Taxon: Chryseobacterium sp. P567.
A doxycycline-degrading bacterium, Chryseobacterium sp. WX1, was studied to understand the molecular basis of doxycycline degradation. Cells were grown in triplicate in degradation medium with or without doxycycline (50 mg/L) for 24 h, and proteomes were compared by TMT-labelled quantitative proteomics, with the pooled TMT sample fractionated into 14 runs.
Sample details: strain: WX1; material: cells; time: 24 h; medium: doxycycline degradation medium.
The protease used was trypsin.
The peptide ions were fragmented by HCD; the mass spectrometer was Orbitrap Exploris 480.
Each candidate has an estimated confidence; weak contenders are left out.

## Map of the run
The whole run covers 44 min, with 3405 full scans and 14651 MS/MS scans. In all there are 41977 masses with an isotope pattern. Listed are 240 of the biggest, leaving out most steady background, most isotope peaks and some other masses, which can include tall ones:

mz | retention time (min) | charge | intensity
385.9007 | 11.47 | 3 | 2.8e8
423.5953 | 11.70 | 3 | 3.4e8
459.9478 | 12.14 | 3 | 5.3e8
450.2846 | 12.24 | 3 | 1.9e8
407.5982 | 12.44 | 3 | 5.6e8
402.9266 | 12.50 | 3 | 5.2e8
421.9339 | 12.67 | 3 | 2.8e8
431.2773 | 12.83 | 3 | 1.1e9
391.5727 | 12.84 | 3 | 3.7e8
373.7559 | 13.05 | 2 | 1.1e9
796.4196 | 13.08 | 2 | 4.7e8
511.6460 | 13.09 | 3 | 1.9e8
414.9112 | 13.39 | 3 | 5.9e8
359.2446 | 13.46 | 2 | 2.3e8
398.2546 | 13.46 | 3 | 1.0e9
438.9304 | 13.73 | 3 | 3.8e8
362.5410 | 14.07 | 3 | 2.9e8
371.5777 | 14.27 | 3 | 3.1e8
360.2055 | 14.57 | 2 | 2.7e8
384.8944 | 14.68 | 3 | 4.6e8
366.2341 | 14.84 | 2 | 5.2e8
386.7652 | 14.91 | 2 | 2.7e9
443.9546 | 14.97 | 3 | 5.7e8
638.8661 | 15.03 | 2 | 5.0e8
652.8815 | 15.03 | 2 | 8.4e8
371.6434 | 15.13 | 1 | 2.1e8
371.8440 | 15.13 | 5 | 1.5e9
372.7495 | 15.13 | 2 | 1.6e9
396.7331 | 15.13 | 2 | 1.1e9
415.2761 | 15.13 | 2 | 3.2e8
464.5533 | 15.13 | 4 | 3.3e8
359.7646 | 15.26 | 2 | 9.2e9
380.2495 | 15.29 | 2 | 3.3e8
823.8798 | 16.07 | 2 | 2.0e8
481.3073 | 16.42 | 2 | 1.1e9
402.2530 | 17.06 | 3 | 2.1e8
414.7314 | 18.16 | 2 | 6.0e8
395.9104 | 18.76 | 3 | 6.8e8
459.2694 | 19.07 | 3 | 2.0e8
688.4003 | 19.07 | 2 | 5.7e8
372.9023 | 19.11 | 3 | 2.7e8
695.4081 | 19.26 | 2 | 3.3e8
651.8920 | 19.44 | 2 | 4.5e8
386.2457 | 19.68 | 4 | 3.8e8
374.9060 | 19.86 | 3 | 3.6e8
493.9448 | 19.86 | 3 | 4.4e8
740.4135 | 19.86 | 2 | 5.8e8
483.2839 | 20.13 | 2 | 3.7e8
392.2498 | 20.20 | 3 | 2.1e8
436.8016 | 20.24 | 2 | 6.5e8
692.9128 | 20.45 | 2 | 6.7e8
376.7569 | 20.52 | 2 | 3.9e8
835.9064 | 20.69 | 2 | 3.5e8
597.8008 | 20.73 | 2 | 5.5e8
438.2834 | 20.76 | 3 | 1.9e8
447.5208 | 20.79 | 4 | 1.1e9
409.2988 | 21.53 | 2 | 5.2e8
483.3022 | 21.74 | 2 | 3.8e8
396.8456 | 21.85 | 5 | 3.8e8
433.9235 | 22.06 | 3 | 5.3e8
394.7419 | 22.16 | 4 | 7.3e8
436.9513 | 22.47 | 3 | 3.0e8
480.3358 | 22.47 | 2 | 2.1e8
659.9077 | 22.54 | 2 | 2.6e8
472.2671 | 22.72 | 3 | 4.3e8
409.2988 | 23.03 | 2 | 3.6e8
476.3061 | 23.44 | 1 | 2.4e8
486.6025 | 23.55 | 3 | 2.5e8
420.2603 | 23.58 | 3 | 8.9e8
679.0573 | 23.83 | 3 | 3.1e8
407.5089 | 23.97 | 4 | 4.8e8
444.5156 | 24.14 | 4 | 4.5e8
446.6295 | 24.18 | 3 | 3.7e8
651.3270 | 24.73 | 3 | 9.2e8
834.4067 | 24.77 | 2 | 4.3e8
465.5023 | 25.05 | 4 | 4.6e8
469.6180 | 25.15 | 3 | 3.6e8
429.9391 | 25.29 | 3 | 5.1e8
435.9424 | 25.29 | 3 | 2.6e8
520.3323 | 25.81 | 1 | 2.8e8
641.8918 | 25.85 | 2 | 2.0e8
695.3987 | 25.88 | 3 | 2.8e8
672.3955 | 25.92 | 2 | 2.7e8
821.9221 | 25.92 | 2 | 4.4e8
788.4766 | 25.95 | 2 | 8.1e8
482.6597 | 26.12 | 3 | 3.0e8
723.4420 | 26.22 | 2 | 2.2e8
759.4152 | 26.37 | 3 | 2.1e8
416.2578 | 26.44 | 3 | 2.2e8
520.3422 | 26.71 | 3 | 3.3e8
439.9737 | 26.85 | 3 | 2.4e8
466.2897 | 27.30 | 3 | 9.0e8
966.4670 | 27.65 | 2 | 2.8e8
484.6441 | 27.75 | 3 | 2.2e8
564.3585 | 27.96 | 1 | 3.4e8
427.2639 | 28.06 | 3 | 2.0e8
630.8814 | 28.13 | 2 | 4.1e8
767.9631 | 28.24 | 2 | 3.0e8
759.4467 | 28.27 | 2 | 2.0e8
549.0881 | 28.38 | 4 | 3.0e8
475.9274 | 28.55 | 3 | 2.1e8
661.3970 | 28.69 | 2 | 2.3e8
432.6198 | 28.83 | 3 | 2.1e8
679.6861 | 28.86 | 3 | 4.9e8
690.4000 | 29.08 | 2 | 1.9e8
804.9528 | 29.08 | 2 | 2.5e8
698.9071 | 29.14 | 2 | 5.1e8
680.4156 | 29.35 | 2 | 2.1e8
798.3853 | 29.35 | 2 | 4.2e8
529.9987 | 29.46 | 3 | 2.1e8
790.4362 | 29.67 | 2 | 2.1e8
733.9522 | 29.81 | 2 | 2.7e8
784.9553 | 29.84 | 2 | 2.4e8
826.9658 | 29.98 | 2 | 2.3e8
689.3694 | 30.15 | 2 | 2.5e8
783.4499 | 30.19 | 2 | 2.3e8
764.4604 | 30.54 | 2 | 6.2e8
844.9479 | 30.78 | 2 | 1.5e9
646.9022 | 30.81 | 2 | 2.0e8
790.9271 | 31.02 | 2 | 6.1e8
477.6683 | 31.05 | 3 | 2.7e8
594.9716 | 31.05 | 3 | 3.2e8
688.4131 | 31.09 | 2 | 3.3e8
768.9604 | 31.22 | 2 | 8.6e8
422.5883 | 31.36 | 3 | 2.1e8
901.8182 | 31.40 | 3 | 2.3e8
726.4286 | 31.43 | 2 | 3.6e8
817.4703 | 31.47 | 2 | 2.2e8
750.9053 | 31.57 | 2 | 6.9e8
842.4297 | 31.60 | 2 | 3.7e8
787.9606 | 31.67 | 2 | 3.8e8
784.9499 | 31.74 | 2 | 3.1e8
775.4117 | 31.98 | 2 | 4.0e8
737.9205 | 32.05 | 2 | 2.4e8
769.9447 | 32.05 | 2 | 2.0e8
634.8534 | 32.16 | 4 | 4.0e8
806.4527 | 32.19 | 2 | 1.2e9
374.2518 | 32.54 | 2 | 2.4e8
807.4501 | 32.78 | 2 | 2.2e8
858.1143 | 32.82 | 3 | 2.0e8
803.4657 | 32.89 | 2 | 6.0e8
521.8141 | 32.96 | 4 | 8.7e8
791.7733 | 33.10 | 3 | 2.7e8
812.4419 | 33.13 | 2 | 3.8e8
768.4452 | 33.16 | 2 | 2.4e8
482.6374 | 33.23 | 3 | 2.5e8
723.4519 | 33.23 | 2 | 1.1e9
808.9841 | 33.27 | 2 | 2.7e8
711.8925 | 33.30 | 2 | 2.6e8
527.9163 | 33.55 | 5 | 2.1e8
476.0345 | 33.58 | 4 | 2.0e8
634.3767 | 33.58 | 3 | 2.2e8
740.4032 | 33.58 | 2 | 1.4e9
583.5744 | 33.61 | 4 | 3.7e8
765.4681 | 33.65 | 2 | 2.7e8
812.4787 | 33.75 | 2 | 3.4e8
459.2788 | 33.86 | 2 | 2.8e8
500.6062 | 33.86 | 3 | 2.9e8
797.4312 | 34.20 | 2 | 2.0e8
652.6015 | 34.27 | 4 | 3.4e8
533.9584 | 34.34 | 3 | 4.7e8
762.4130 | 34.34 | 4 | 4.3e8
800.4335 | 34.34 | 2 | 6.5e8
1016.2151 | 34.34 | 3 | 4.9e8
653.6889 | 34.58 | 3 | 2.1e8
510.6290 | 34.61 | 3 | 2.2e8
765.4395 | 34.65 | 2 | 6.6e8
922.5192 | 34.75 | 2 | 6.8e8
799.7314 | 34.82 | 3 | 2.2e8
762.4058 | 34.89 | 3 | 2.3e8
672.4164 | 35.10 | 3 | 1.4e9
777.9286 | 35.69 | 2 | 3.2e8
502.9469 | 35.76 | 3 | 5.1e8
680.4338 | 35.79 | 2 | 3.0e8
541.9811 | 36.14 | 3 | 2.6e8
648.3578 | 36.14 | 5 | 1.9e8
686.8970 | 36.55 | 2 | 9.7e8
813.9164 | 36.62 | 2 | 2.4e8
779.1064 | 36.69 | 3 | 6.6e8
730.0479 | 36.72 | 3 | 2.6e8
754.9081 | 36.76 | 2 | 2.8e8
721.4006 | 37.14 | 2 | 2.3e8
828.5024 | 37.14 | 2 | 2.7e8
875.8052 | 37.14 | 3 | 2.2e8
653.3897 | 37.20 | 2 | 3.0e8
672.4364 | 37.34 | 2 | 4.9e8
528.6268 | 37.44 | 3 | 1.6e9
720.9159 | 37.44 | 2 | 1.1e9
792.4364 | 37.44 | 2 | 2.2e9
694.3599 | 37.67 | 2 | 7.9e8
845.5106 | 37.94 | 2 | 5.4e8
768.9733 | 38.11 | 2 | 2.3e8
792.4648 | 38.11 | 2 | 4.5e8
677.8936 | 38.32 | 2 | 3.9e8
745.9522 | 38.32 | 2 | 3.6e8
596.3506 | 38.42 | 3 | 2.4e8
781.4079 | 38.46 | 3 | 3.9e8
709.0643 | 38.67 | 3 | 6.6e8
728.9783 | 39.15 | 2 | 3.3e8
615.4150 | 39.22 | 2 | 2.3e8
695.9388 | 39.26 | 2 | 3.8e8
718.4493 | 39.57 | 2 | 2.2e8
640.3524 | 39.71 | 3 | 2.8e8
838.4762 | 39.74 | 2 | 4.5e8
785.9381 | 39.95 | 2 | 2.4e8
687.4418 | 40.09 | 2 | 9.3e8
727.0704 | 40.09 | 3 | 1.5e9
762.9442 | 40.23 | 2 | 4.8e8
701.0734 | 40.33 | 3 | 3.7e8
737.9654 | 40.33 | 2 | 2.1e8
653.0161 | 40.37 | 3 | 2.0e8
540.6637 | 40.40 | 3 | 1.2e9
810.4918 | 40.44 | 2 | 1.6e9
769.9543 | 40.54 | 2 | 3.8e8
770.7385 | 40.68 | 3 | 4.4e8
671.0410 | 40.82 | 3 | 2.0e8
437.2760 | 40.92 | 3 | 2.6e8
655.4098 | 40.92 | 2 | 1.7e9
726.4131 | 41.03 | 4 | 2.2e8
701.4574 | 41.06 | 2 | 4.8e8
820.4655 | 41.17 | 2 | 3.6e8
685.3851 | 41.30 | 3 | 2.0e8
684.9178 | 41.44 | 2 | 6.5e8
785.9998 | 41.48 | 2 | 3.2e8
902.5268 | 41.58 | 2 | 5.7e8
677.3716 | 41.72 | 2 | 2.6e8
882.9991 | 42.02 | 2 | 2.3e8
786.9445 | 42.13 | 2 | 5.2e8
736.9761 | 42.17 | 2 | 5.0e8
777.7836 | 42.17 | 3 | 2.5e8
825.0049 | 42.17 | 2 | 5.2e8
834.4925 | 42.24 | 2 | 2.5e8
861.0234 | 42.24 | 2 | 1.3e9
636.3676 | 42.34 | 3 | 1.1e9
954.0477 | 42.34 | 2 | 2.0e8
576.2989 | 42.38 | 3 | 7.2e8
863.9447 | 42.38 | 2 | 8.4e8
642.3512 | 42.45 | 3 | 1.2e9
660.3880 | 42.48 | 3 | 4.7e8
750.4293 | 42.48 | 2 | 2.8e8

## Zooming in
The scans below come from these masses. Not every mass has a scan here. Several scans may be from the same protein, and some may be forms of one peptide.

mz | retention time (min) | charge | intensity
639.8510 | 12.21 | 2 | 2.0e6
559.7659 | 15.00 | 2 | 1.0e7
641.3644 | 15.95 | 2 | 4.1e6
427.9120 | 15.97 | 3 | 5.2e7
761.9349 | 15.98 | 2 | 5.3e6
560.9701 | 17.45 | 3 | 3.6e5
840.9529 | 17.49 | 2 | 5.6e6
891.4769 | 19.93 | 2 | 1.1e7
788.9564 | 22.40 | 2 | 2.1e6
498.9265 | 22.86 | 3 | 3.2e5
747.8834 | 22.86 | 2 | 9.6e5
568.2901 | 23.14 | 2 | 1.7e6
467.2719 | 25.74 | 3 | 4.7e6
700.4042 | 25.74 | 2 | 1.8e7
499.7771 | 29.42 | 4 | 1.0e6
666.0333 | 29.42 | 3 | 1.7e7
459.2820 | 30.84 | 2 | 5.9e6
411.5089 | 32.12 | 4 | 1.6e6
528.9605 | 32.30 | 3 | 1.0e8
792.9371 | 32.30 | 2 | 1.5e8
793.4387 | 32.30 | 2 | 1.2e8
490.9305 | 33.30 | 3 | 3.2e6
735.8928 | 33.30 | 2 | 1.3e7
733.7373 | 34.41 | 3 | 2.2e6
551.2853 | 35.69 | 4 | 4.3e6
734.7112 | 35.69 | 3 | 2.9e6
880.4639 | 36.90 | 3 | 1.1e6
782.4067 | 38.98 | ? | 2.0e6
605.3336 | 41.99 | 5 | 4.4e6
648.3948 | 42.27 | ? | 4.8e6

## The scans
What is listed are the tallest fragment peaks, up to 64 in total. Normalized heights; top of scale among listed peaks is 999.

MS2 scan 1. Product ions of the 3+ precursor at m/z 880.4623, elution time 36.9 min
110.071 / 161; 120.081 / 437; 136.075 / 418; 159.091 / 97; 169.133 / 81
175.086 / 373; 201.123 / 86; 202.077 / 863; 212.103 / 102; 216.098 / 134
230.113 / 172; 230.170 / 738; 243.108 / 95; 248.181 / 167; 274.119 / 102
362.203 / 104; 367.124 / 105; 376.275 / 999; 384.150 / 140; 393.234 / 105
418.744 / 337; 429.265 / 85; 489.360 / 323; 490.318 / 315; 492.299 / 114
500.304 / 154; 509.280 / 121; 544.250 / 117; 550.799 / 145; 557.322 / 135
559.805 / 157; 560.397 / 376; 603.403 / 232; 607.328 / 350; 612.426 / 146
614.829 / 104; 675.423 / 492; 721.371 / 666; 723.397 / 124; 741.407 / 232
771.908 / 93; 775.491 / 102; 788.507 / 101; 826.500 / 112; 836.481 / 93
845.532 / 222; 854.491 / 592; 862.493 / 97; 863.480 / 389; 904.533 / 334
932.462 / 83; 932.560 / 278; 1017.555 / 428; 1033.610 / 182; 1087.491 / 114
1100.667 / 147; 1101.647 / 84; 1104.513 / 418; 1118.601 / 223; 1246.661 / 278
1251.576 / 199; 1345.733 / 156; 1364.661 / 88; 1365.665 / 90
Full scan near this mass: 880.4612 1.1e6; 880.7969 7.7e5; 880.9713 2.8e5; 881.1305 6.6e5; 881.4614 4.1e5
Rank 1: [+229.1629]-YVDNPNGDFLNQTSGIDAIK[+229.1629] (99%)
Interpreted peaks: 120.081 [F immonium], 136.075 [Y immonium], 230.170 [cleaved tag], 376.275 [y1], 384.150 [int(PNGD)], 393.234 [b1], 489.360 [y2], 492.299 [b2], 560.397 [y3], 607.328 [b3], 675.423 [y4], 721.371 [b4], 788.507 [y5], 845.532 [y6], 932.462 [b6], 932.560 [y7], 1033.610 [y8], 1087.491 [b8-17], 1104.513 [b8], 1251.576 [b9], 1364.661 [b10], 1365.665 [b10 M+1]

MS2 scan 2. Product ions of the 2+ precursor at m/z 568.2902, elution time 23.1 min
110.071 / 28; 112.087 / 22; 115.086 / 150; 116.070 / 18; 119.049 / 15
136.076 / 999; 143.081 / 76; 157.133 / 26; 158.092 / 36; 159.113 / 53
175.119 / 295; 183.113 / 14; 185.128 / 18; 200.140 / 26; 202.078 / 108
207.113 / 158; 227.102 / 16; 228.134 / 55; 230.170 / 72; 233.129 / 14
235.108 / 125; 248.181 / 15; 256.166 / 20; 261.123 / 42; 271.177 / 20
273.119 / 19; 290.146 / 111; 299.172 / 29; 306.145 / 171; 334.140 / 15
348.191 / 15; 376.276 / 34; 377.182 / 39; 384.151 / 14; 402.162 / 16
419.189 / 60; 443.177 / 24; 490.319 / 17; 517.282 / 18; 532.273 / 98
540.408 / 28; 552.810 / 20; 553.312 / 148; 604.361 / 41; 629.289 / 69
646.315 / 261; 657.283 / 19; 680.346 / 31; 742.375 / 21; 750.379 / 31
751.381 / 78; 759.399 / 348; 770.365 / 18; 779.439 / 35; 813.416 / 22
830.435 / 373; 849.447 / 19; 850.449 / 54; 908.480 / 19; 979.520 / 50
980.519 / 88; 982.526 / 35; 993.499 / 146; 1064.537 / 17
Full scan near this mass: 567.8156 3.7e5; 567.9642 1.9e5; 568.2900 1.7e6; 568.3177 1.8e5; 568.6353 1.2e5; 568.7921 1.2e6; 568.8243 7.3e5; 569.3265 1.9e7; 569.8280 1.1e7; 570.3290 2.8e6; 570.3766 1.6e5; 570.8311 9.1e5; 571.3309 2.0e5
Rank 1: AAYALNLEDR (99%)
Interpreted peaks: 112.087 [R-17 immonium], 115.086 [a2], 136.076 [Y immonium], 143.081 [b2], 157.133 [int(AL-28)], 158.092 [y1-17], 175.119 [y1], 185.128 [int(AL)], 200.140 [int(LN-28)], 207.113 [int(AY-28)], 228.134 [int(LN)], 235.108 [int(AY)], 273.119 [y2-17], 290.146 [y2], 299.172 [int(ALN)], 306.145 [b3], 348.191 [int(YAL)], 377.182 [b4], 402.162 [y3-17], 419.189 [y3], 532.273 [y4], 629.289 [y5-17], 646.315 [y5], 742.375 [y6-17], 759.399 [y6], 813.416 [y7-17], 830.435 [y7], 993.499 [y8], 1064.537 [y9]

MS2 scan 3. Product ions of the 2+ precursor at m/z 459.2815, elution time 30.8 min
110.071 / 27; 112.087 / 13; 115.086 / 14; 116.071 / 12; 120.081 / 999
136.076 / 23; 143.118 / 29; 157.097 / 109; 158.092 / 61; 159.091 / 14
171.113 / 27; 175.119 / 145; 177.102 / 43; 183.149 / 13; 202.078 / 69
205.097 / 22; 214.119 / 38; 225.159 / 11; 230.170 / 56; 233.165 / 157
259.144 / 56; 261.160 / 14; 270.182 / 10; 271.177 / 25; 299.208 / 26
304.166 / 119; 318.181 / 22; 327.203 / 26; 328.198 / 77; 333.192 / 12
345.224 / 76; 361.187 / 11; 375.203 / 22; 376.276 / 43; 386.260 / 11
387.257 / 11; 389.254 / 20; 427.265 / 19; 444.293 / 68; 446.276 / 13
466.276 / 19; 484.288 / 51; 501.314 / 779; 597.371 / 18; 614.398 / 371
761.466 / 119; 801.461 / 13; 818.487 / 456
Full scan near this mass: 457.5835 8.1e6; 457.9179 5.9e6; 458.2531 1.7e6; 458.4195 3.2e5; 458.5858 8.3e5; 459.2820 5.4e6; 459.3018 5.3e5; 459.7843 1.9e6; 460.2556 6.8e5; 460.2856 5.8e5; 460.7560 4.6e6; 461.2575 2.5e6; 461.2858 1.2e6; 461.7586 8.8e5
Rank 1: VGFIGVGLR (99%)
Interpreted peaks: 112.087 [R-17 immonium], 120.081 [F immonium], 143.118 [int(IG-28)], 157.097 [b2], 158.092 [y1-17], 171.113 [int(IG)], 175.119 [y1], 177.102 [int(GF-28)], 205.097 [int(GF)], 214.119 [int(GVG)], 233.165 [int(FI-28)], 261.160 [int(FI)], 270.182 [int(IGV)], 271.177 [y2-17], 304.166 [b3], 318.181 [int(GFI)], 327.203 [int(IGVG)], 328.198 [y3-17], 345.224 [y3], 375.203 [int(GFIG)], 427.265 [y4-17], 444.293 [y4], 484.288 [y5-17], 501.314 [y5], 597.371 [y6-17], 614.398 [y6], 761.466 [y7], 801.461 [y8-17], 818.487 [y8]

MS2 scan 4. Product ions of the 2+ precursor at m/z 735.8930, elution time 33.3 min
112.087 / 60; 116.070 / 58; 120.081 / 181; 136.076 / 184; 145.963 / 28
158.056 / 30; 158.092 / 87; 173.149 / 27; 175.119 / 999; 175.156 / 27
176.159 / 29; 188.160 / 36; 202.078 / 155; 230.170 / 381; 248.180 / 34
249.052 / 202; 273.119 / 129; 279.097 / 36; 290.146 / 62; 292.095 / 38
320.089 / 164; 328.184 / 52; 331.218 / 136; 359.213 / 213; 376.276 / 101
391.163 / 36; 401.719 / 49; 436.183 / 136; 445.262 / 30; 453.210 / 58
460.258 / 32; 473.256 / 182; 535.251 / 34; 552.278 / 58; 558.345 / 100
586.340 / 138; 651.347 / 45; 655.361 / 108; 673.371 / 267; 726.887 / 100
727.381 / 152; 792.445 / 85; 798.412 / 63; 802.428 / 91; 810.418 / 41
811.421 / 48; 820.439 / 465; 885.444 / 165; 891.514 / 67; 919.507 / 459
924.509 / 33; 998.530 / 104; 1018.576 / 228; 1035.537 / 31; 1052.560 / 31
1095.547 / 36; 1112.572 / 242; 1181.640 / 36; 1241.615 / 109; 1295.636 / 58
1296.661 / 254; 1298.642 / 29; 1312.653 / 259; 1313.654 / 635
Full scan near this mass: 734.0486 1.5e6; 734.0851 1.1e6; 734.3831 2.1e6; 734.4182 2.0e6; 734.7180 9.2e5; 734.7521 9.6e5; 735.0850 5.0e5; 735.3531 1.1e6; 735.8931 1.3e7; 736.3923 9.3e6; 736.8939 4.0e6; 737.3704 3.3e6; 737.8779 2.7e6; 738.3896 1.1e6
Rank 1: [+229.1629]-ENLSFVVYDR (99%)
Interpreted peaks: 112.087 [R-17 immonium], 120.081 [F immonium], 136.076 [Y immonium], 158.092 [y1-17], 175.119 [y1], 230.170 [cleaved tag], 273.119 [y2-17], 279.097 [int(YD)], 290.146 [y2], 331.218 [a1], 359.213 [b1], 436.183 [y3-17], 445.262 [a2], 453.210 [y3], 473.256 [b2], 535.251 [y4-17], 552.278 [y4], 558.345 [a3], 586.340 [b3], 651.347 [y5], 655.361 [b4-18], 673.371 [b4], 726.887 [precursor-18^2+], 727.381 [precursor-17^2+], 792.445 [a5], 798.412 [y6], 802.428 [b5-18], 820.439 [b5], 885.444 [y7], 891.514 [a6], 919.507 [b6], 998.530 [y8], 1018.576 [b7], 1095.547 [y9-17], 1112.572 [y9], 1181.640 [b8], 1296.661 [b9]

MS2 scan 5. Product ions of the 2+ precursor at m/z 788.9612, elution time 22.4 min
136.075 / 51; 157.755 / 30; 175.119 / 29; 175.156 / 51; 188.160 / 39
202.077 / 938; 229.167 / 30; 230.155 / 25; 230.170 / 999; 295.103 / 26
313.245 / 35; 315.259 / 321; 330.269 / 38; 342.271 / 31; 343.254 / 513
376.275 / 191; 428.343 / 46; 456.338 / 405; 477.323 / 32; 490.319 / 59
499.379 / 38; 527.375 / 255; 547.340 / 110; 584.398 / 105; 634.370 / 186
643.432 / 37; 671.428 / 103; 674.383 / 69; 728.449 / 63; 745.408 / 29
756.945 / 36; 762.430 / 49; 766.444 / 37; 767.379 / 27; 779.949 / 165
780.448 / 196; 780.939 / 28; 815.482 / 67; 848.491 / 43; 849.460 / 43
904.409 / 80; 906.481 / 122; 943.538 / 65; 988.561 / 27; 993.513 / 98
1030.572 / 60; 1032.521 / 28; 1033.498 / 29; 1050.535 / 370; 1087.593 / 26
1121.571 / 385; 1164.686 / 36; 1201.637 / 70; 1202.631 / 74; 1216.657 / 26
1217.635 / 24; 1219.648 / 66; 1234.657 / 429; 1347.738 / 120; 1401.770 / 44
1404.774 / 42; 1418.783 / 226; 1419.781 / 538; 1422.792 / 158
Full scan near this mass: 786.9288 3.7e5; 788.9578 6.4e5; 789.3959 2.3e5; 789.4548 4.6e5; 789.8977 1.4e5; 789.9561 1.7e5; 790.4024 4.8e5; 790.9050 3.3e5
Rank 1: [+229.1629]-ILAGSGSQSGNK[+229.1629] (90%)
Interpreted peaks: 230.170 [cleaved tag], 315.259 [a1], 343.254 [b1], 376.275 [y1], 428.343 [a2], 456.338 [b2], 490.319 [y2], 499.379 [a3], 527.375 [b3], 547.340 [y3], 584.398 [b4], 634.370 [y4], 643.432 [a5], 671.428 [b5], 728.449 [b6], 745.408 [y5-17], 762.430 [y5], 779.949 [precursor-18^2+], 780.448 [precursor-17^2+], 815.482 [b7], 849.460 [y6], 906.481 [y7], 943.538 [b8], 993.513 [y8], 1030.572 [b9], 1032.521 [y9-18], 1050.535 [y9], 1087.593 [b10], 1121.571 [y10], 1201.637 [b11], 1202.631 [b11 M+1], 1216.657 [y11-18], 1217.635 [y11-17], 1234.657 [y11]

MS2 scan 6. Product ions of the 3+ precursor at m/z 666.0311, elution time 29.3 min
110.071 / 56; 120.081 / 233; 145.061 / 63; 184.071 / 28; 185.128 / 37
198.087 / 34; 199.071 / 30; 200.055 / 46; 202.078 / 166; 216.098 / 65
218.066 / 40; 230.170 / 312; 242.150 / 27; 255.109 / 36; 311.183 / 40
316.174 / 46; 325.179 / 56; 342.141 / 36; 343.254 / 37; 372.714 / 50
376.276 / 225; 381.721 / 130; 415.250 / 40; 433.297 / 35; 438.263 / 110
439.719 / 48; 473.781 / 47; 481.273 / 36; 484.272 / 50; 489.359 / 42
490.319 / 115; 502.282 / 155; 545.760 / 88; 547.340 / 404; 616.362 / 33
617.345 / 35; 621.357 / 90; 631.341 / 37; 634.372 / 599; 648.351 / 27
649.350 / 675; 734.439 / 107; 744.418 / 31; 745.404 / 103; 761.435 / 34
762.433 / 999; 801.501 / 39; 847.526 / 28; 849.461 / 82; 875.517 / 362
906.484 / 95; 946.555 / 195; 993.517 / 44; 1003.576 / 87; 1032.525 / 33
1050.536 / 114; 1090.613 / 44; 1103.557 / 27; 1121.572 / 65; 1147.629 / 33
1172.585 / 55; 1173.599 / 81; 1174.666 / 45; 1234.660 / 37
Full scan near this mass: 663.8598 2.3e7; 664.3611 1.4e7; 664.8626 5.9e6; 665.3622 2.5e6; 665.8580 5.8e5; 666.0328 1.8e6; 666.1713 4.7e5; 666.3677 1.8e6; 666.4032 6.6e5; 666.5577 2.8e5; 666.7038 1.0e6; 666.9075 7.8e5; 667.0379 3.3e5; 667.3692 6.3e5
Relative to scan 5, this peptide measures about 419.16 Da heavier. The peaks in common include scan 5's y2, y3, y4, y6, y7, y8, y9 and y10. Moved by the same mass: scan 5's b1 to 762.433 (b5 here), b2 to 875.517 (b6 here), b3 to 946.555 (b7 here), b4 to 1003.576 (b8 here), b5 to 1090.613 (b9 here).
Rank 1: [+229.1629]-GQSFILAGSGSQSGNK[+229.1629] (99%)
Interpreted peaks: 120.081 [F immonium], 145.061 [int(GS)], 185.128 [int(LA)], 198.087 [int(QS-18)], 216.098 [int(QS)], 230.170 [cleaved tag], 242.150 [int(LAG)], 372.714 [y5-18^2+], 376.276 [y1], 381.721 [y5^2+], 415.250 [b2], 484.272 [b3-18], 490.319 [y2], 502.282 [b3], 547.340 [y3], 616.362 [y4-18], 617.345 [y4-17], 621.357 [a4], 631.341 [b4-18], 634.372 [y4], 649.350 [b4], 734.439 [a5], 744.418 [b5-18], 745.404 [b5-17], 762.433 [b5], 847.526 [a6], 849.461 [y6], 875.517 [b6], 906.484 [y7], 946.555 [b7], 993.517 [y8], 1003.576 [b8], 1032.525 [y9-18], 1050.536 [y9], 1090.613 [b9], 1103.557 [y10-18], 1121.572 [y10], 1147.629 [b10], 1234.660 [b11]

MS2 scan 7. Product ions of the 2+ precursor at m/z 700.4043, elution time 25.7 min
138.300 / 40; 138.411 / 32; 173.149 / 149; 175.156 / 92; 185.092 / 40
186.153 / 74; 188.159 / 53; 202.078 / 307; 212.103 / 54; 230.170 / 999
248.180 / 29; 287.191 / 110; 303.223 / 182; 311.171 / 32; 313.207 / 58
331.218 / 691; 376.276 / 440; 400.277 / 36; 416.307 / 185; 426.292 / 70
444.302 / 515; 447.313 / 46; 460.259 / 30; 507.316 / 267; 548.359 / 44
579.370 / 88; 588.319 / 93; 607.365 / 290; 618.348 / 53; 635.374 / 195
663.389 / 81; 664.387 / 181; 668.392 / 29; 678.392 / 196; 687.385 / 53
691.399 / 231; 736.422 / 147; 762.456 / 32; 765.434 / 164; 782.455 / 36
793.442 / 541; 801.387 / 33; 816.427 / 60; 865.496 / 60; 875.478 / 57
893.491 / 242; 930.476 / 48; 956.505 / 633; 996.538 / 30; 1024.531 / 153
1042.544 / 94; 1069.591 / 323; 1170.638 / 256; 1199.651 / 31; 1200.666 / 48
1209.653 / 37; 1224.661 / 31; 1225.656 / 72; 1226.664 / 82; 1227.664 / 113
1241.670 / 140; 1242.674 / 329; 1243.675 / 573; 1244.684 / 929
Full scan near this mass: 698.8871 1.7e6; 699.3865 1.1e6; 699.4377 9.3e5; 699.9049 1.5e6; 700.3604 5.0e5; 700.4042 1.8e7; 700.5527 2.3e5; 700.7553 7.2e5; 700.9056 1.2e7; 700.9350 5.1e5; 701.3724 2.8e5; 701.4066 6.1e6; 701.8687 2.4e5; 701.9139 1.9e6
Rank 1: [+229.1629]-TIYGTQMK[+229.1629] (99%)
Interpreted peaks: 230.170 [cleaved tag], 303.223 [a1], 331.218 [b1], 376.276 [y1], 416.307 [a2], 426.292 [b2-18], 444.302 [b2], 507.316 [y2], 579.370 [a3], 607.365 [b3], 618.348 [y3-17], 635.374 [y3], 664.387 [b4], 691.399 [precursor-18^2+], 736.422 [y4], 765.434 [b5], 793.442 [y5], 865.496 [a6], 875.478 [b6-18], 893.491 [b6], 956.505 [y6], 996.538 [a7], 1024.531 [b7], 1069.591 [y7]

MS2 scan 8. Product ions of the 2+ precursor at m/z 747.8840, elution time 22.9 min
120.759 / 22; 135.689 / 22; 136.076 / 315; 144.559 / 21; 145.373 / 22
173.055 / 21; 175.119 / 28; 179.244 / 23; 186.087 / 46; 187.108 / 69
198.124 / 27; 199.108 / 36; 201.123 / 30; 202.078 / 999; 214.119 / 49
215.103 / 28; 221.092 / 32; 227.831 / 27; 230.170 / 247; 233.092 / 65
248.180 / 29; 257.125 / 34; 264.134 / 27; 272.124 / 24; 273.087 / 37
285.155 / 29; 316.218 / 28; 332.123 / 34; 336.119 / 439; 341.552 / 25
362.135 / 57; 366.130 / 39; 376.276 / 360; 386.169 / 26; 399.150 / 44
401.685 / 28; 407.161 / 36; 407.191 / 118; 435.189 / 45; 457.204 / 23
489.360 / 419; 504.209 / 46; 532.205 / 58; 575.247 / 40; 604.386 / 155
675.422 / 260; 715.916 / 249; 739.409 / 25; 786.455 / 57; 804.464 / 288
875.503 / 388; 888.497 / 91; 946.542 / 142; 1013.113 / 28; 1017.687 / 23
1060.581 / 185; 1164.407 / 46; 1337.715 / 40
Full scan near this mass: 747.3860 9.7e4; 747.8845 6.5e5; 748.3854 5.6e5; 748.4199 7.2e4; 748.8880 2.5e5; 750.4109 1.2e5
Rank 1: YGDVNAAEADIK[+229.1629] (99%)
Interpreted peaks: 136.076 [Y immonium], 173.055 [int(GD)], 186.087 [int(NA)], 187.108 [int(DV-28)], 214.119 [int(VN)], 215.103 [int(DV)], 221.092 [b2], 230.170 [cleaved tag], 257.125 [int(NAA)], 272.124 [int(GDV)], 285.155 [int(VNA)], 336.119 [b3], 376.276 [y1], 386.169 [int(GDVN)], 407.191 [a4], 435.189 [b4], 489.360 [y2], 532.205 [b5-17], 604.386 [y3], 675.422 [y4], 786.455 [y5-18], 804.464 [y5], 875.503 [y6], 946.542 [y7], 1060.581 [y8]

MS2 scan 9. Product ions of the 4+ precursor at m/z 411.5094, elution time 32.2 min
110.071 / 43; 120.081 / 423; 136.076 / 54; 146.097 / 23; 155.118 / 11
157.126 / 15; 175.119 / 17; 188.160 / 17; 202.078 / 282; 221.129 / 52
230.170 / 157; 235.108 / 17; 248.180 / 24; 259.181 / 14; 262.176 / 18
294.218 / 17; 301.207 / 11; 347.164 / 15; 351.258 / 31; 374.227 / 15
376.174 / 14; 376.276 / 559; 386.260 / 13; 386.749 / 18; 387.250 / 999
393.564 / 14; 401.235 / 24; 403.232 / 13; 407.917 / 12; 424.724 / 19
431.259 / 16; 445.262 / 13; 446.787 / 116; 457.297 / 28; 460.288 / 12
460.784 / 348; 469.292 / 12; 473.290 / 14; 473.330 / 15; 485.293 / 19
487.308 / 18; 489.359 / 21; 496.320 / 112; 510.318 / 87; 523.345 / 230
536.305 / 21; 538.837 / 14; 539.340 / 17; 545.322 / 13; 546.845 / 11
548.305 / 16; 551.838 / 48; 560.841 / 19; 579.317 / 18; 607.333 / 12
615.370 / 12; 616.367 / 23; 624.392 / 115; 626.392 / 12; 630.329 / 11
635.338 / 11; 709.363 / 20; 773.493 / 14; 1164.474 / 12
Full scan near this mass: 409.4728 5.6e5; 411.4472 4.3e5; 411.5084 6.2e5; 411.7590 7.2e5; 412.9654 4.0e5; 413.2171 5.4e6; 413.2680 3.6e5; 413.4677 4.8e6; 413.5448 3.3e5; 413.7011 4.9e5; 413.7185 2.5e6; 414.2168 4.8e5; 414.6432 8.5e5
Rank 1: [+229.1629]-K[+229.1629]ADFVTFK[+229.1629] (90%)
Interpreted peaks: 120.081 [F immonium], 230.170 [cleaved tag], 262.176 [y2^2+], 294.218 [b1^2+], 376.276 [y1], 387.250 [b3^2+], 460.784 [b4^2+], 510.318 [b5^2+], 523.345 [y2], 551.838 [b6-18^2+], 560.841 [b6^2+], 624.392 [y3], 773.493 [b3]

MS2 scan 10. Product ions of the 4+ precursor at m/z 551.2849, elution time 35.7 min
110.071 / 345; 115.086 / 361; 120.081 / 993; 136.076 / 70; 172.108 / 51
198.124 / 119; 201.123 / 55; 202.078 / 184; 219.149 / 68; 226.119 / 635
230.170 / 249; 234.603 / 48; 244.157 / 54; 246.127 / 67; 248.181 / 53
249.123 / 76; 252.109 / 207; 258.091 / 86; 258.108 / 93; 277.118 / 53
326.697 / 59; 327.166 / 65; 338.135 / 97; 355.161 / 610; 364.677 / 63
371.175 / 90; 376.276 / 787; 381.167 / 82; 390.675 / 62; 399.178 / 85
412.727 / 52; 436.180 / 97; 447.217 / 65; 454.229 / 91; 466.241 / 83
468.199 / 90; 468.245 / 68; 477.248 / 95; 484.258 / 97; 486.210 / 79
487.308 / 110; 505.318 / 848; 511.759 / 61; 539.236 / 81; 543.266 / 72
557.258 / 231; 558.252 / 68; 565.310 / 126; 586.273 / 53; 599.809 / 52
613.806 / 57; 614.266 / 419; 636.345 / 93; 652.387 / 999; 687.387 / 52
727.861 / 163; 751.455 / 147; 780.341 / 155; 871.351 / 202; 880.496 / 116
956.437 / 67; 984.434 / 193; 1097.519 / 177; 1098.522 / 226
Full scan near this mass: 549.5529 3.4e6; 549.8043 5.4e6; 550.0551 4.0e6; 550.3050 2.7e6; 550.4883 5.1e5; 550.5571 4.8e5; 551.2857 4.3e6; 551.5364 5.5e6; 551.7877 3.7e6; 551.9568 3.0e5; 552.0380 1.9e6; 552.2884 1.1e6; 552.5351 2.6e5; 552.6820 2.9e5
Rank 1: HNFSAGPC[+57.0215]ILPQEVFEK[+229.1629] (99%)
Interpreted peaks: 110.071 [H immonium], 120.081 [F immonium], 198.124 [int(PQ-28)], 226.119 [int(PQ)], 230.170 [cleaved tag], 234.603 [b4-18^2+], 244.157 [y2-18^2+], 249.123 [int(FE-28)], 252.109 [b2], 258.091 [int(PC[+57.0215])], 258.108 [int(QE)], 277.118 [int(FE)], 326.697 [y3^2+], 355.161 [int(PQE)], 371.175 [int(PC[+57.0215]I)], 376.276 [y1], 381.167 [b3-18], 399.178 [b3], 436.180 [b8^2+], 454.229 [int(PQEV)], 468.199 [b4-18], 468.245 [int(LPQE)], 484.258 [int(PC[+57.0215]IL)], 486.210 [b4], 487.308 [y2-18], 505.318 [y2], 539.236 [b5-18], 586.273 [a6], 614.266 [b6], 652.387 [y3], 751.455 [y4], 871.351 [b8], 880.496 [y5], 956.437 [a9], 984.434 [b9], 1097.519 [b10], 1098.522 [b10 M+1]

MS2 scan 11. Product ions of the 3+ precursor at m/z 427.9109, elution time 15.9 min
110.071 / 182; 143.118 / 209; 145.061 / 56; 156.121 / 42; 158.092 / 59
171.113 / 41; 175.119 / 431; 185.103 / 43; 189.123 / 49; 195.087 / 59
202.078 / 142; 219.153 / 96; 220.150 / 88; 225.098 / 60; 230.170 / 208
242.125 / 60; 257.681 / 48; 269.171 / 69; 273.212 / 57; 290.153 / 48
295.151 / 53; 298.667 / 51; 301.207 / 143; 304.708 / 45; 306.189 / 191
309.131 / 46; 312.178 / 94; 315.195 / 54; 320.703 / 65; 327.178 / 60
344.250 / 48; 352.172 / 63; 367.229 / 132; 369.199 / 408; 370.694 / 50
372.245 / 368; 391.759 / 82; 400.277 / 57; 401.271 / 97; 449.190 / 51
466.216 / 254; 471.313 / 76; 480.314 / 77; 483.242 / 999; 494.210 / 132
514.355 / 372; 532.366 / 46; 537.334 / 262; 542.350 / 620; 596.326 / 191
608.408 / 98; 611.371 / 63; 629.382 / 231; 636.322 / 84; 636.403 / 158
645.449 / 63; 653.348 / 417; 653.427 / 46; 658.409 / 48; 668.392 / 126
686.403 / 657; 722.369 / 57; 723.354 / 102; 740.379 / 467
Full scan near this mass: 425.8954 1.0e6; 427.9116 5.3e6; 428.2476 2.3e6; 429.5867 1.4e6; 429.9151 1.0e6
Rank 1: [+229.1629]-AAGISGLNGHR (99%)
Interpreted peaks: 110.071 [H immonium], 143.118 [int(GI-28)], 145.061 [int(SG)], 158.092 [y1-17], 171.113 [int(GI)], 175.119 [y1], 185.103 [y3^2+], 195.087 [int(GH)], 230.170 [cleaved tag], 242.125 [y4^2+], 273.212 [a1], 290.153 [y5-17^2+], 295.151 [y2-17], 298.667 [y5^2+], 301.207 [b1], 309.131 [int(NGH)], 312.178 [y2], 327.178 [y6^2+], 344.250 [a2], 352.172 [y3-17], 369.199 [y3], 370.694 [y7^2+], 372.245 [b2], 401.271 [a3], 466.216 [y4-17], 483.242 [y4], 514.355 [a4], 542.350 [b4], 596.326 [y5], 611.371 [b5-18], 629.382 [b5], 636.322 [y6-17], 653.348 [y6], 658.409 [a6], 668.392 [b6-18], 686.403 [b6], 722.369 [y7-18], 723.354 [y7-17], 740.379 [y7]

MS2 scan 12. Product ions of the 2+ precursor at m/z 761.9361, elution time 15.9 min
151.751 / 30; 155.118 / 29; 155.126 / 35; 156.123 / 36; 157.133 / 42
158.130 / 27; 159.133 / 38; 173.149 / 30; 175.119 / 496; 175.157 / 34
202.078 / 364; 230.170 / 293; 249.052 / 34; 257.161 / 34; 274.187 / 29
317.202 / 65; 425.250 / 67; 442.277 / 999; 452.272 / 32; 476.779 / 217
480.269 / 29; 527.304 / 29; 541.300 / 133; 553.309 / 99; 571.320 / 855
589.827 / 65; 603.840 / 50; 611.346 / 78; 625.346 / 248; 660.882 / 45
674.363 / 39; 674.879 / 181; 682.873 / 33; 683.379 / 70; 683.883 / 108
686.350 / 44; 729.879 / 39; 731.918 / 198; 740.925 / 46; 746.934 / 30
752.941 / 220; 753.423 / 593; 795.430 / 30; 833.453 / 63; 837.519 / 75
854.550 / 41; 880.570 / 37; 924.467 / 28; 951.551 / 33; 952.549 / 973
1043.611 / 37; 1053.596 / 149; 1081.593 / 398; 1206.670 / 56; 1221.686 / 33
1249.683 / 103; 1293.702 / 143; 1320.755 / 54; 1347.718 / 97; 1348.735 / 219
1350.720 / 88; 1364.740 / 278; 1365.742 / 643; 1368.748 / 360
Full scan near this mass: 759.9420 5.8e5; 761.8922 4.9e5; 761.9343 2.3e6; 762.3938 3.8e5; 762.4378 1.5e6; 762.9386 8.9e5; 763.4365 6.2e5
Rank 1: [+229.1629]-SYK[+229.1629]DEPAVR (99%)
Interpreted peaks: 175.119 [y1], 230.170 [cleaved tag], 257.161 [y2-17], 274.187 [y2], 317.202 [b1], 425.250 [y4-17], 442.277 [y4], 452.272 [a2], 476.779 [b4^2+], 480.269 [b2], 541.300 [b5^2+], 553.309 [y5-18], 571.320 [y5], 589.827 [b6^2+], 603.840 [y8^2+], 625.346 [b7^2+], 674.879 [b8^2+], 686.350 [y6], 753.423 [precursor-17^2+], 837.519 [b3], 952.549 [b4], 1043.611 [y7], 1053.596 [a5], 1081.593 [b5], 1206.670 [y8], 1221.686 [a7], 1249.683 [b7]

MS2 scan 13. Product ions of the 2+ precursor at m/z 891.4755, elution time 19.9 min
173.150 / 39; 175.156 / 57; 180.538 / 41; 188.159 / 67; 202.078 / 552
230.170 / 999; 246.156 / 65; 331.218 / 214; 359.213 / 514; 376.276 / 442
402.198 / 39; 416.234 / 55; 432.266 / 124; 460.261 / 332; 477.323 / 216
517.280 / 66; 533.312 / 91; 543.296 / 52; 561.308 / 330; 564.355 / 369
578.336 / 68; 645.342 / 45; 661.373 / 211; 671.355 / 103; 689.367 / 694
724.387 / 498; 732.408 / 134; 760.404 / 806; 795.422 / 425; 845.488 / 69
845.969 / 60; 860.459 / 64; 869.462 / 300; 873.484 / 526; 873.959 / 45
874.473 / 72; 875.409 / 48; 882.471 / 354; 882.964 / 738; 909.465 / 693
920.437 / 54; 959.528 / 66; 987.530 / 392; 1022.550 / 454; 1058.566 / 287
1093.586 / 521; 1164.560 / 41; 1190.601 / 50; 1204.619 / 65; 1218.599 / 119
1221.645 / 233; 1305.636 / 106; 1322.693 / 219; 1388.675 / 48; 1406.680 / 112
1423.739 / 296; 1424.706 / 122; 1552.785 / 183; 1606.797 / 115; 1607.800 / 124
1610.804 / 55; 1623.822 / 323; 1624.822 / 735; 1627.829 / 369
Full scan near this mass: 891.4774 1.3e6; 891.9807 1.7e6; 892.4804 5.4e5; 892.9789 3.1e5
Rank 1: [+229.1629]-ETTQALNAC[+57.0215]STK[+229.1629] (99%)
Interpreted peaks: 230.170 [cleaved tag], 331.218 [a1], 359.213 [b1], 376.276 [y1], 402.198 [int(TTQA)], 432.266 [a2], 460.261 [b2], 477.323 [y2], 533.312 [a3], 543.296 [b3-18], 561.308 [b3], 564.355 [y3], 661.373 [a4], 671.355 [b4-18], 689.367 [b4], 724.387 [y4], 732.408 [a5], 760.404 [b5], 795.422 [y5], 845.488 [a6], 873.484 [b6], 882.471 [precursor-18^2+], 882.964 [precursor-17^2+], 909.465 [y6], 987.530 [b7], 1022.550 [y7], 1058.566 [b8], 1093.586 [y8], 1190.601 [a9], 1204.619 [y9-17], 1218.599 [b9], 1221.645 [y9], 1305.636 [b10], 1322.693 [y10], 1388.675 [b11-18], 1406.680 [b11], 1423.739 [y11]

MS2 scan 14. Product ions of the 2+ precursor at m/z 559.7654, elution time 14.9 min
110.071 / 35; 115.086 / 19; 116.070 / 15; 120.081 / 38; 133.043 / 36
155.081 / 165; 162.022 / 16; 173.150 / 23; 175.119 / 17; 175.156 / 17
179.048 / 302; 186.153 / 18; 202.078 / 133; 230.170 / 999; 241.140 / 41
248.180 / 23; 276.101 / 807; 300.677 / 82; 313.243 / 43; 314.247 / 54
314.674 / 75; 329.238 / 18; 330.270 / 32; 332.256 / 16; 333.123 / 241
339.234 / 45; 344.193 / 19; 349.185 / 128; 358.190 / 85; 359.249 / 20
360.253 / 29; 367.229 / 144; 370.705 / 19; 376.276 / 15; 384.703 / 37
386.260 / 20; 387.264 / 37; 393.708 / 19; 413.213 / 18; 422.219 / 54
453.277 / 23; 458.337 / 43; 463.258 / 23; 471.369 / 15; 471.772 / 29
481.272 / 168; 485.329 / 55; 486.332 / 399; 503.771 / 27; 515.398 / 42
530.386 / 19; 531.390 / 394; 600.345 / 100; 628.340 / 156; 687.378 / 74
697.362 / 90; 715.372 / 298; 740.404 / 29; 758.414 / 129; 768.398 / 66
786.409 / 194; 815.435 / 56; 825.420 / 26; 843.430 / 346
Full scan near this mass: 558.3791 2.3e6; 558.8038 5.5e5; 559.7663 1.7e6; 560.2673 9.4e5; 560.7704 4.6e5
Rank 1: [+229.1629]-HNFSAGPC[+57.0215] (99%)
Interpreted peaks: 110.071 [H immonium], 120.081 [F immonium], 133.043 [C(cam) immonium], 155.081 [int(GP)], 179.048 [y1], 230.170 [cleaved tag], 276.101 [y2], 333.123 [y3], 339.234 [a1], 349.185 [b4-18^2+], 358.190 [b4^2+], 367.229 [b1], 384.703 [b5-18^2+], 393.708 [b5^2+], 413.213 [b6-18^2+], 422.219 [b6^2+], 453.277 [a2], 463.258 [b2-18], 481.272 [b2], 600.345 [a3], 628.340 [b3], 687.378 [a4], 697.362 [b4-18], 715.372 [b4], 758.414 [a5], 768.398 [b5-18], 786.409 [b5], 815.435 [a6], 825.420 [b6-18], 843.430 [b6]

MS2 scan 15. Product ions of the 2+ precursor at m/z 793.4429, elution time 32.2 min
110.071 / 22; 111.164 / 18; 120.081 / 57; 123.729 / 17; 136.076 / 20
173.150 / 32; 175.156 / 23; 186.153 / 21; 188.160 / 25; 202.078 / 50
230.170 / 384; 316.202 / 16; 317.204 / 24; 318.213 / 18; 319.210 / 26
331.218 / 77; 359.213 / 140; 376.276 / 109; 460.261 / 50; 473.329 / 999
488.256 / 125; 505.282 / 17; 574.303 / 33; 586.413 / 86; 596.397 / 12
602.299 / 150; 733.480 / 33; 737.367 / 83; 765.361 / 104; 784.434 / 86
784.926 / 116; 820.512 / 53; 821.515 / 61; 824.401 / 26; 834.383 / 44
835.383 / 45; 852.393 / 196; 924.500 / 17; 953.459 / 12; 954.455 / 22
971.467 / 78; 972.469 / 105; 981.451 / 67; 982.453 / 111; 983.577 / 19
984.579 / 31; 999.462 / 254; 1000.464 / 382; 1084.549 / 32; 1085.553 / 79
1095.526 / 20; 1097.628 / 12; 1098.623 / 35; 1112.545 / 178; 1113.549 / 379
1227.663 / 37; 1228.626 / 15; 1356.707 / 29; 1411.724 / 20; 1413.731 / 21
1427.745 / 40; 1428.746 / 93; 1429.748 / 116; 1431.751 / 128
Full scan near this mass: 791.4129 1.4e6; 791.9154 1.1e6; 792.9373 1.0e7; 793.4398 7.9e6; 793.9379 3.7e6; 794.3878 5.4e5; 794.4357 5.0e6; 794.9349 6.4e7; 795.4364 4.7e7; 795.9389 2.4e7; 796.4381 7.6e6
Rank 1: [+229.1629]-EENYSFIPK[+229.1629] picked at isotope +1 (90%)
Interpreted peaks: 120.081 [F immonium], 136.076 [Y immonium], 230.170 [cleaved tag], 331.218 [a1], 359.213 [b1], 376.276 [y1], 460.261 [a2], 473.329 [y2], 488.256 [b2], 574.303 [a3], 586.413 [y3], 602.299 [b3], 733.480 [y4], 737.367 [a4], 765.361 [b4], 820.512 [y5], 821.515 [y5 M+1], 824.401 [a5], 834.383 [b5-18], 835.383 [b5-18 M+1], 852.393 [b5], 971.467 [a6], 972.469 [a6 M+1], 981.451 [b6-18], 982.453 [b6-18 M+1], 983.577 [y6], 984.579 [y6 M+1], 999.462 [b6], 1000.464 [b6 M+1], 1084.549 [a7], 1085.553 [a7 M+1], 1095.526 [b7-17], 1097.628 [y7], 1098.623 [y7 M+1], 1112.545 [b7], 1113.549 [b7 M+1]

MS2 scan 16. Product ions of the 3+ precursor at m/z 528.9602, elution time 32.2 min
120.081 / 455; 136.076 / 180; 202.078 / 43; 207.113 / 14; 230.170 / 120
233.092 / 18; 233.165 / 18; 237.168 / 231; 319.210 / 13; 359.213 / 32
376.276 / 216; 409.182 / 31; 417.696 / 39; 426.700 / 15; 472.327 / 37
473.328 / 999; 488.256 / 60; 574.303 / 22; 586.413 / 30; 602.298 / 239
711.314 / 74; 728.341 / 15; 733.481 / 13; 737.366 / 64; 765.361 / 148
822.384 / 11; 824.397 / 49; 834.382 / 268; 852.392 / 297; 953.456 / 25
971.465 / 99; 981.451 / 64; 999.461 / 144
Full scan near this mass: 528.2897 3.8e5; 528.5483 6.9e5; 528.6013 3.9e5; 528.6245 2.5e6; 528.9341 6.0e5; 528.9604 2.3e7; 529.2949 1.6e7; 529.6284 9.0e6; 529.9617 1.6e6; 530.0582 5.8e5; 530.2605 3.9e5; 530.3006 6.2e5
Rank 1: [+229.1629]-EENYSFIPK[+229.1629] (99%)
Interpreted peaks: 120.081 [F immonium], 136.076 [Y immonium], 230.170 [cleaved tag], 237.168 [y2^2+], 359.213 [b1], 376.276 [y1], 473.328 [y2], 488.256 [b2], 574.303 [a3], 586.413 [y3], 602.298 [b3], 733.481 [y4], 737.366 [a4], 765.361 [b4], 824.397 [a5], 834.382 [b5-18], 852.392 [b5], 971.465 [a6], 981.451 [b6-18], 999.461 [b6]

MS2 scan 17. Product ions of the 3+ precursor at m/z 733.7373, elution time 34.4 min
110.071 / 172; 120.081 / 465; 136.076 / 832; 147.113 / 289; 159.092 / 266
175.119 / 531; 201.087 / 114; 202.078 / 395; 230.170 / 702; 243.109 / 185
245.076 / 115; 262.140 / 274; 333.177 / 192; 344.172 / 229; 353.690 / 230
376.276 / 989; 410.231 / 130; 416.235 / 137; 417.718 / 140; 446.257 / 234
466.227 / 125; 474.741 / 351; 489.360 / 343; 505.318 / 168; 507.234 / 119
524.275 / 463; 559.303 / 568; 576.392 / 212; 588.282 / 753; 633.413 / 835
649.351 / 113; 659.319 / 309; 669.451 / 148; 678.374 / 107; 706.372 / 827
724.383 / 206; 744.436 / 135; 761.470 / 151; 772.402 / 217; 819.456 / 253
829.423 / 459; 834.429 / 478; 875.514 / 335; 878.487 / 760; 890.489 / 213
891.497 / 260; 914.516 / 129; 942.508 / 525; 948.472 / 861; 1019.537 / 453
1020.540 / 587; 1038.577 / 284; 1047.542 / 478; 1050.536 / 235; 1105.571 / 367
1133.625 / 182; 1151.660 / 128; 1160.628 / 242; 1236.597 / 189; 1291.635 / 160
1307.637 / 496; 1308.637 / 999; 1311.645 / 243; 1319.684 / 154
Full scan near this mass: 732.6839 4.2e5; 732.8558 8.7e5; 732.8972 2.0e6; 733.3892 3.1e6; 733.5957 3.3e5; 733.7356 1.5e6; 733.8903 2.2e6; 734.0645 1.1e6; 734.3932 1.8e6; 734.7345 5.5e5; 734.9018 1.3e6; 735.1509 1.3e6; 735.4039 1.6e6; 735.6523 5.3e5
Rank 1: [+229.1629]-TNNFQNVLYNQGSLK[+229.1629] picked at isotope +1 (99%)
Interpreted peaks: 120.081 [F immonium], 136.076 [Y immonium], 230.170 [cleaved tag], 376.276 [y1], 489.360 [y2], 559.303 [b3], 576.392 [y3], 633.413 [y4], 678.374 [a4], 706.372 [b4], 761.470 [y5], 834.429 [b5], 875.514 [y6], 948.472 [b6], 1038.577 [y7], 1047.542 [b7], 1151.660 [y8], 1160.628 [b8]

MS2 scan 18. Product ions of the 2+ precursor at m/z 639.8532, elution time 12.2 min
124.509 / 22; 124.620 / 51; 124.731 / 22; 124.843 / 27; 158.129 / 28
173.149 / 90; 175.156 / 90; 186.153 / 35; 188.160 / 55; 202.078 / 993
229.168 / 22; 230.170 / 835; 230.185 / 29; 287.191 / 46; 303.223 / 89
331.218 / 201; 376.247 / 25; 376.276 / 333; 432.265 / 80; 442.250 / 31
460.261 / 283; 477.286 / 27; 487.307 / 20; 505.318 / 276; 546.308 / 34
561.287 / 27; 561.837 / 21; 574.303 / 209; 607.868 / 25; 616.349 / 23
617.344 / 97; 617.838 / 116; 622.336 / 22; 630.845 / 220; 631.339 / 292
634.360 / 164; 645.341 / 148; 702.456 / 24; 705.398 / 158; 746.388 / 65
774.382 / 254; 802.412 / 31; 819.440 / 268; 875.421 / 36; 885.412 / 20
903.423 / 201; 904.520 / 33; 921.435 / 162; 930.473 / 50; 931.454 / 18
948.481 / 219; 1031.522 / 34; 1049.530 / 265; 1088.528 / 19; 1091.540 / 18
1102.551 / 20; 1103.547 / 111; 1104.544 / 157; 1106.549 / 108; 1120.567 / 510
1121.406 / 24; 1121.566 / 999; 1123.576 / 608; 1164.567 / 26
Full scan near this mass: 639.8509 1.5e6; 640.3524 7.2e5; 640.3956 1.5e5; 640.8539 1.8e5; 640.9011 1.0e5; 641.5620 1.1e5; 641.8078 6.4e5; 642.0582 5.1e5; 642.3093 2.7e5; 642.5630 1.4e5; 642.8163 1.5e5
Rank 1: [+229.1629]-TENAEEK[+229.1629] (99%)
Interpreted peaks: 230.170 [cleaved tag], 303.223 [a1], 331.218 [b1], 376.276 [y1], 432.265 [a2], 442.250 [b2-18], 460.261 [b2], 487.307 [y2-18], 505.318 [y2], 546.308 [a3], 574.303 [b3], 616.349 [y3-18], 617.344 [a4], 630.845 [precursor-18^2+], 631.339 [precursor-17^2+], 634.360 [y3], 645.341 [b4], 705.398 [y4], 746.388 [a5], 774.382 [b5], 802.412 [y5-17], 819.440 [y5], 885.412 [b6-18], 903.423 [b6], 930.473 [y6-18], 931.454 [y6-17], 948.481 [y6]

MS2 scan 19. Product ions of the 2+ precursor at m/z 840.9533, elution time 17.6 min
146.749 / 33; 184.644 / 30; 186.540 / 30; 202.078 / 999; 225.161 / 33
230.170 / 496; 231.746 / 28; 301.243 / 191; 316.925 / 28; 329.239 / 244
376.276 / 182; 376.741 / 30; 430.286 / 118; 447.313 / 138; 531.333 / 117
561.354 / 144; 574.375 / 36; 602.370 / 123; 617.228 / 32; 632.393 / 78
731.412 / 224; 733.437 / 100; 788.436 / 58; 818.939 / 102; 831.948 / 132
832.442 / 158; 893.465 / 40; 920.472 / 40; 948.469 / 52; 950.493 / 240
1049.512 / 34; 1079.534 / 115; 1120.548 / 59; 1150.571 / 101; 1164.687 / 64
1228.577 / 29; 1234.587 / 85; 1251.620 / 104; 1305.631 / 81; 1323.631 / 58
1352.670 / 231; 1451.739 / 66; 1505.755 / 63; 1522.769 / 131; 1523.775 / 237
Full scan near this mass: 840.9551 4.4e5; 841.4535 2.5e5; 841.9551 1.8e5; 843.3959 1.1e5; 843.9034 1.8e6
Rank 1: [+229.1629]-VTTAEGC[+57.0215]TANAK[+229.1629] (99%)
Interpreted peaks: 230.170 [cleaved tag], 301.243 [a1], 329.239 [b1], 376.276 [y1], 430.286 [b2], 447.313 [y2], 531.333 [b3], 561.354 [y3], 574.375 [a4], 602.370 [b4], 632.393 [y4], 731.412 [b5], 733.437 [y5], 788.436 [b6], 831.948 [precursor-18^2+], 832.442 [precursor-17^2+], 893.465 [y6], 920.472 [a7], 948.469 [b7], 950.493 [y7], 1049.512 [b8], 1079.534 [y8], 1120.548 [b9], 1150.571 [y9], 1234.587 [b10], 1251.620 [y10], 1305.631 [b11], 1352.670 [y11]

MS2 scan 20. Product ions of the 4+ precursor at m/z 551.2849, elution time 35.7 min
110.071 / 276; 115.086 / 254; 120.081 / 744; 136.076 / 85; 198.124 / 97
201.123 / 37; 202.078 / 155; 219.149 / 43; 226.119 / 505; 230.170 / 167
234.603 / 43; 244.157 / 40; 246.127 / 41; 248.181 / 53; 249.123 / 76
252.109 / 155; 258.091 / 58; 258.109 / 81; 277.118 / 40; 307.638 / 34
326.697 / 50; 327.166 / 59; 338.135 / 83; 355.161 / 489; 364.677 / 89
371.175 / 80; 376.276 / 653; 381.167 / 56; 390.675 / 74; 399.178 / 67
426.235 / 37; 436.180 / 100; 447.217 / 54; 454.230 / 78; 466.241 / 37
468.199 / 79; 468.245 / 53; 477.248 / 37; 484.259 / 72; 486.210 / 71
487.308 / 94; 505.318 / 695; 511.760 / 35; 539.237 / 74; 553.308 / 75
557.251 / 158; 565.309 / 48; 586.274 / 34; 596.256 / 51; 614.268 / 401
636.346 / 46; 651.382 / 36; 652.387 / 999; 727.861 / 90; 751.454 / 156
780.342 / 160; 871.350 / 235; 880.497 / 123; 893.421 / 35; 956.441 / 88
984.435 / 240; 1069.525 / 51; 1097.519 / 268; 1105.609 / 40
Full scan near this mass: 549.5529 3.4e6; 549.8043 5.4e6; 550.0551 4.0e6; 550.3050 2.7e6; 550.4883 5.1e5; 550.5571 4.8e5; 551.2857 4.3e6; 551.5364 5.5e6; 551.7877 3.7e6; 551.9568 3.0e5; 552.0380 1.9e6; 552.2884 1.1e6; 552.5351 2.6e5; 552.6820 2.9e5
Same precursor as scan 10 and at about the same time. Recurring here: that scan's b9, b10, y1, y2, y3, y3^2+, y4 and y5.
Rank 1: HNFSAGPC[+57.0215]ILPQEVFEK[+229.1629] (99%)
Interpreted peaks: 110.071 [H immonium], 120.081 [F immonium], 198.124 [int(PQ-28)], 226.119 [int(PQ)], 230.170 [cleaved tag], 234.603 [b4-18^2+], 244.157 [y2-18^2+], 249.123 [int(FE-28)], 252.109 [b2], 258.091 [int(PC[+57.0215])], 258.109 [int(QE)], 277.118 [int(FE)], 307.638 [b6^2+], 326.697 [y3^2+], 355.161 [int(PQE)], 371.175 [int(PC[+57.0215]I)], 376.276 [y1], 381.167 [b3-18], 399.178 [b3], 436.180 [b8^2+], 454.230 [int(PQEV)], 468.199 [b4-18], 468.245 [int(LPQE)], 484.259 [int(PC[+57.0215]IL)], 486.210 [b4], 487.308 [y2-18], 505.318 [y2], 539.237 [b5-18], 553.308 [y7^2+], 557.251 [b5], 586.274 [a6], 596.256 [b6-18], 614.268 [b6], 652.387 [y3], 751.454 [y4], 871.350 [b8], 880.497 [y5], 956.441 [a9], 984.435 [b9], 1069.525 [a10], 1097.519 [b10], 1105.609 [y7]

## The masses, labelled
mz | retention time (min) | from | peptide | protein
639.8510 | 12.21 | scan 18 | [+229.1629]-TENAEEK[+229.1629] | htpG
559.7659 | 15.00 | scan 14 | [+229.1629]-HNFSAGPC[+57.0215] | serC
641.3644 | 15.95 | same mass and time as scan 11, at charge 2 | [+229.1629]-AAGISGLNGHR | serC
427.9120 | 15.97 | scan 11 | [+229.1629]-AAGISGLNGHR | serC
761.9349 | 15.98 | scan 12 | [+229.1629]-SYK[+229.1629]DEPAVR | htpG
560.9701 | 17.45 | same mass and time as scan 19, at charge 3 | [+229.1629]-VTTAEGC[+57.0215]TANAK[+229.1629] | Gliding motility-associated C-terminal domain-containing protein (A0A411DHS2)
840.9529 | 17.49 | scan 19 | [+229.1629]-VTTAEGC[+57.0215]TANAK[+229.1629] | Gliding motility-associated C-terminal domain-containing protein (A0A411DHS2)
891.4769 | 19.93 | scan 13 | [+229.1629]-ETTQALNAC[+57.0215]STK[+229.1629] | Gliding motility-associated C-terminal domain-containing protein (A0A411DHS2)
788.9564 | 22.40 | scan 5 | [+229.1629]-ILAGSGSQSGNK[+229.1629] | Gliding motility-associated C-terminal domain-containing protein (A0A411DHS2)
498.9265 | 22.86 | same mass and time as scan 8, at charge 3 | YGDVNAAEADIK[+229.1629] | HmuY protein (A0A411DLP6)
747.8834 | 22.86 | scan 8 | YGDVNAAEADIK[+229.1629] | HmuY protein (A0A411DLP6)
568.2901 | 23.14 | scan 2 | AAYALNLEDR | Imidazolonepropionase (A0A411DI27)
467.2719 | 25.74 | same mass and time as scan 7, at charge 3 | [+229.1629]-TIYGTQMK[+229.1629] | serC
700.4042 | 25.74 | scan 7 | [+229.1629]-TIYGTQMK[+229.1629] | serC
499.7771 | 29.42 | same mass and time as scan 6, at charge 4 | [+229.1629]-GQSFILAGSGSQSGNK[+229.1629] | Gliding motility-associated C-terminal domain-containing protein (A0A411DHS2)
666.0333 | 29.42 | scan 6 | [+229.1629]-GQSFILAGSGSQSGNK[+229.1629] | Gliding motility-associated C-terminal domain-containing protein (A0A411DHS2)
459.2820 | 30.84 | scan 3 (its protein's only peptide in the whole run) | VGFIGVGLR | Gfo/Idh/MocA family oxidoreductase (A0A411DME3) (rests on one peptide)
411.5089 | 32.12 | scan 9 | [+229.1629]-K[+229.1629]ADFVTFK[+229.1629] | Imidazolonepropionase (A0A411DI27)
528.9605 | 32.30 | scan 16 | [+229.1629]-EENYSFIPK[+229.1629] | serC
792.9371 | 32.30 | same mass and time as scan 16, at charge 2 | [+229.1629]-EENYSFIPK[+229.1629] | serC
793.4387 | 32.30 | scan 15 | [+229.1629]-EENYSFIPK[+229.1629] picked at isotope +1 | serC
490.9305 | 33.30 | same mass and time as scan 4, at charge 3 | [+229.1629]-ENLSFVVYDR | Gliding motility-associated C-terminal domain-containing protein (A0A411DHS2)
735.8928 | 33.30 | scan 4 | [+229.1629]-ENLSFVVYDR | Gliding motility-associated C-terminal domain-containing protein (A0A411DHS2)
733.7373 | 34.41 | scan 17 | [+229.1629]-TNNFQNVLYNQGSLK[+229.1629] picked at isotope +1 | Imidazolonepropionase (A0A411DI27)
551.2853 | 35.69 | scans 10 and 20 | HNFSAGPC[+57.0215]ILPQEVFEK[+229.1629] | serC
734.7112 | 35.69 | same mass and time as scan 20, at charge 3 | HNFSAGPC[+57.0215]ILPQEVFEK[+229.1629] | serC
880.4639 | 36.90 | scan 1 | [+229.1629]-YVDNPNGDFLNQTSGIDAIK[+229.1629] | HmuY protein (A0A411DLP6)
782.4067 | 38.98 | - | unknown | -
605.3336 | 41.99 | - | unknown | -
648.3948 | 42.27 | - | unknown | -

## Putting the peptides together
- Scans 1 and 8: 2 peptides of HmuY protein (EU348_08885, A0A411DLP6, Chryseobacterium indologenes). These scans cover residues 127-146 and 199-210 of its 372 residues.
- Scans 2, 9 and 17: 3 peptides of Imidazolonepropionase (EU348_02145, A0A411DI27, Chryseobacterium indologenes). These scans cover residues 357-366 and 374-396 of its 407 residues.
- Scans 4, 5, 6, 13 and 19: 5 peptides of Gliding motility-associated C-terminal domain-containing protein (EU348_01685, A0A411DHS2, Chryseobacterium indologenes). These scans cover residues 194-209, 538-549, 694-705 and 876-885 of its 943 residues.
- Scans 7, 10, 11, 14, 15, 16 and 20: 5 peptides of Phosphoserine aminotransferase (serC, A0AAJ1R0B5, Chryseobacterium gambrini). These scans cover residues 5-21, 124-132, 150-157 and 315-325 of its 354 residues.
- Scans 12 and 18: 2 peptides of Chaperone protein HtpG (htpG, A0A411DU22, Chryseobacterium indologenes). These scans cover residues 138-146 and 588-594 of its 630 residues.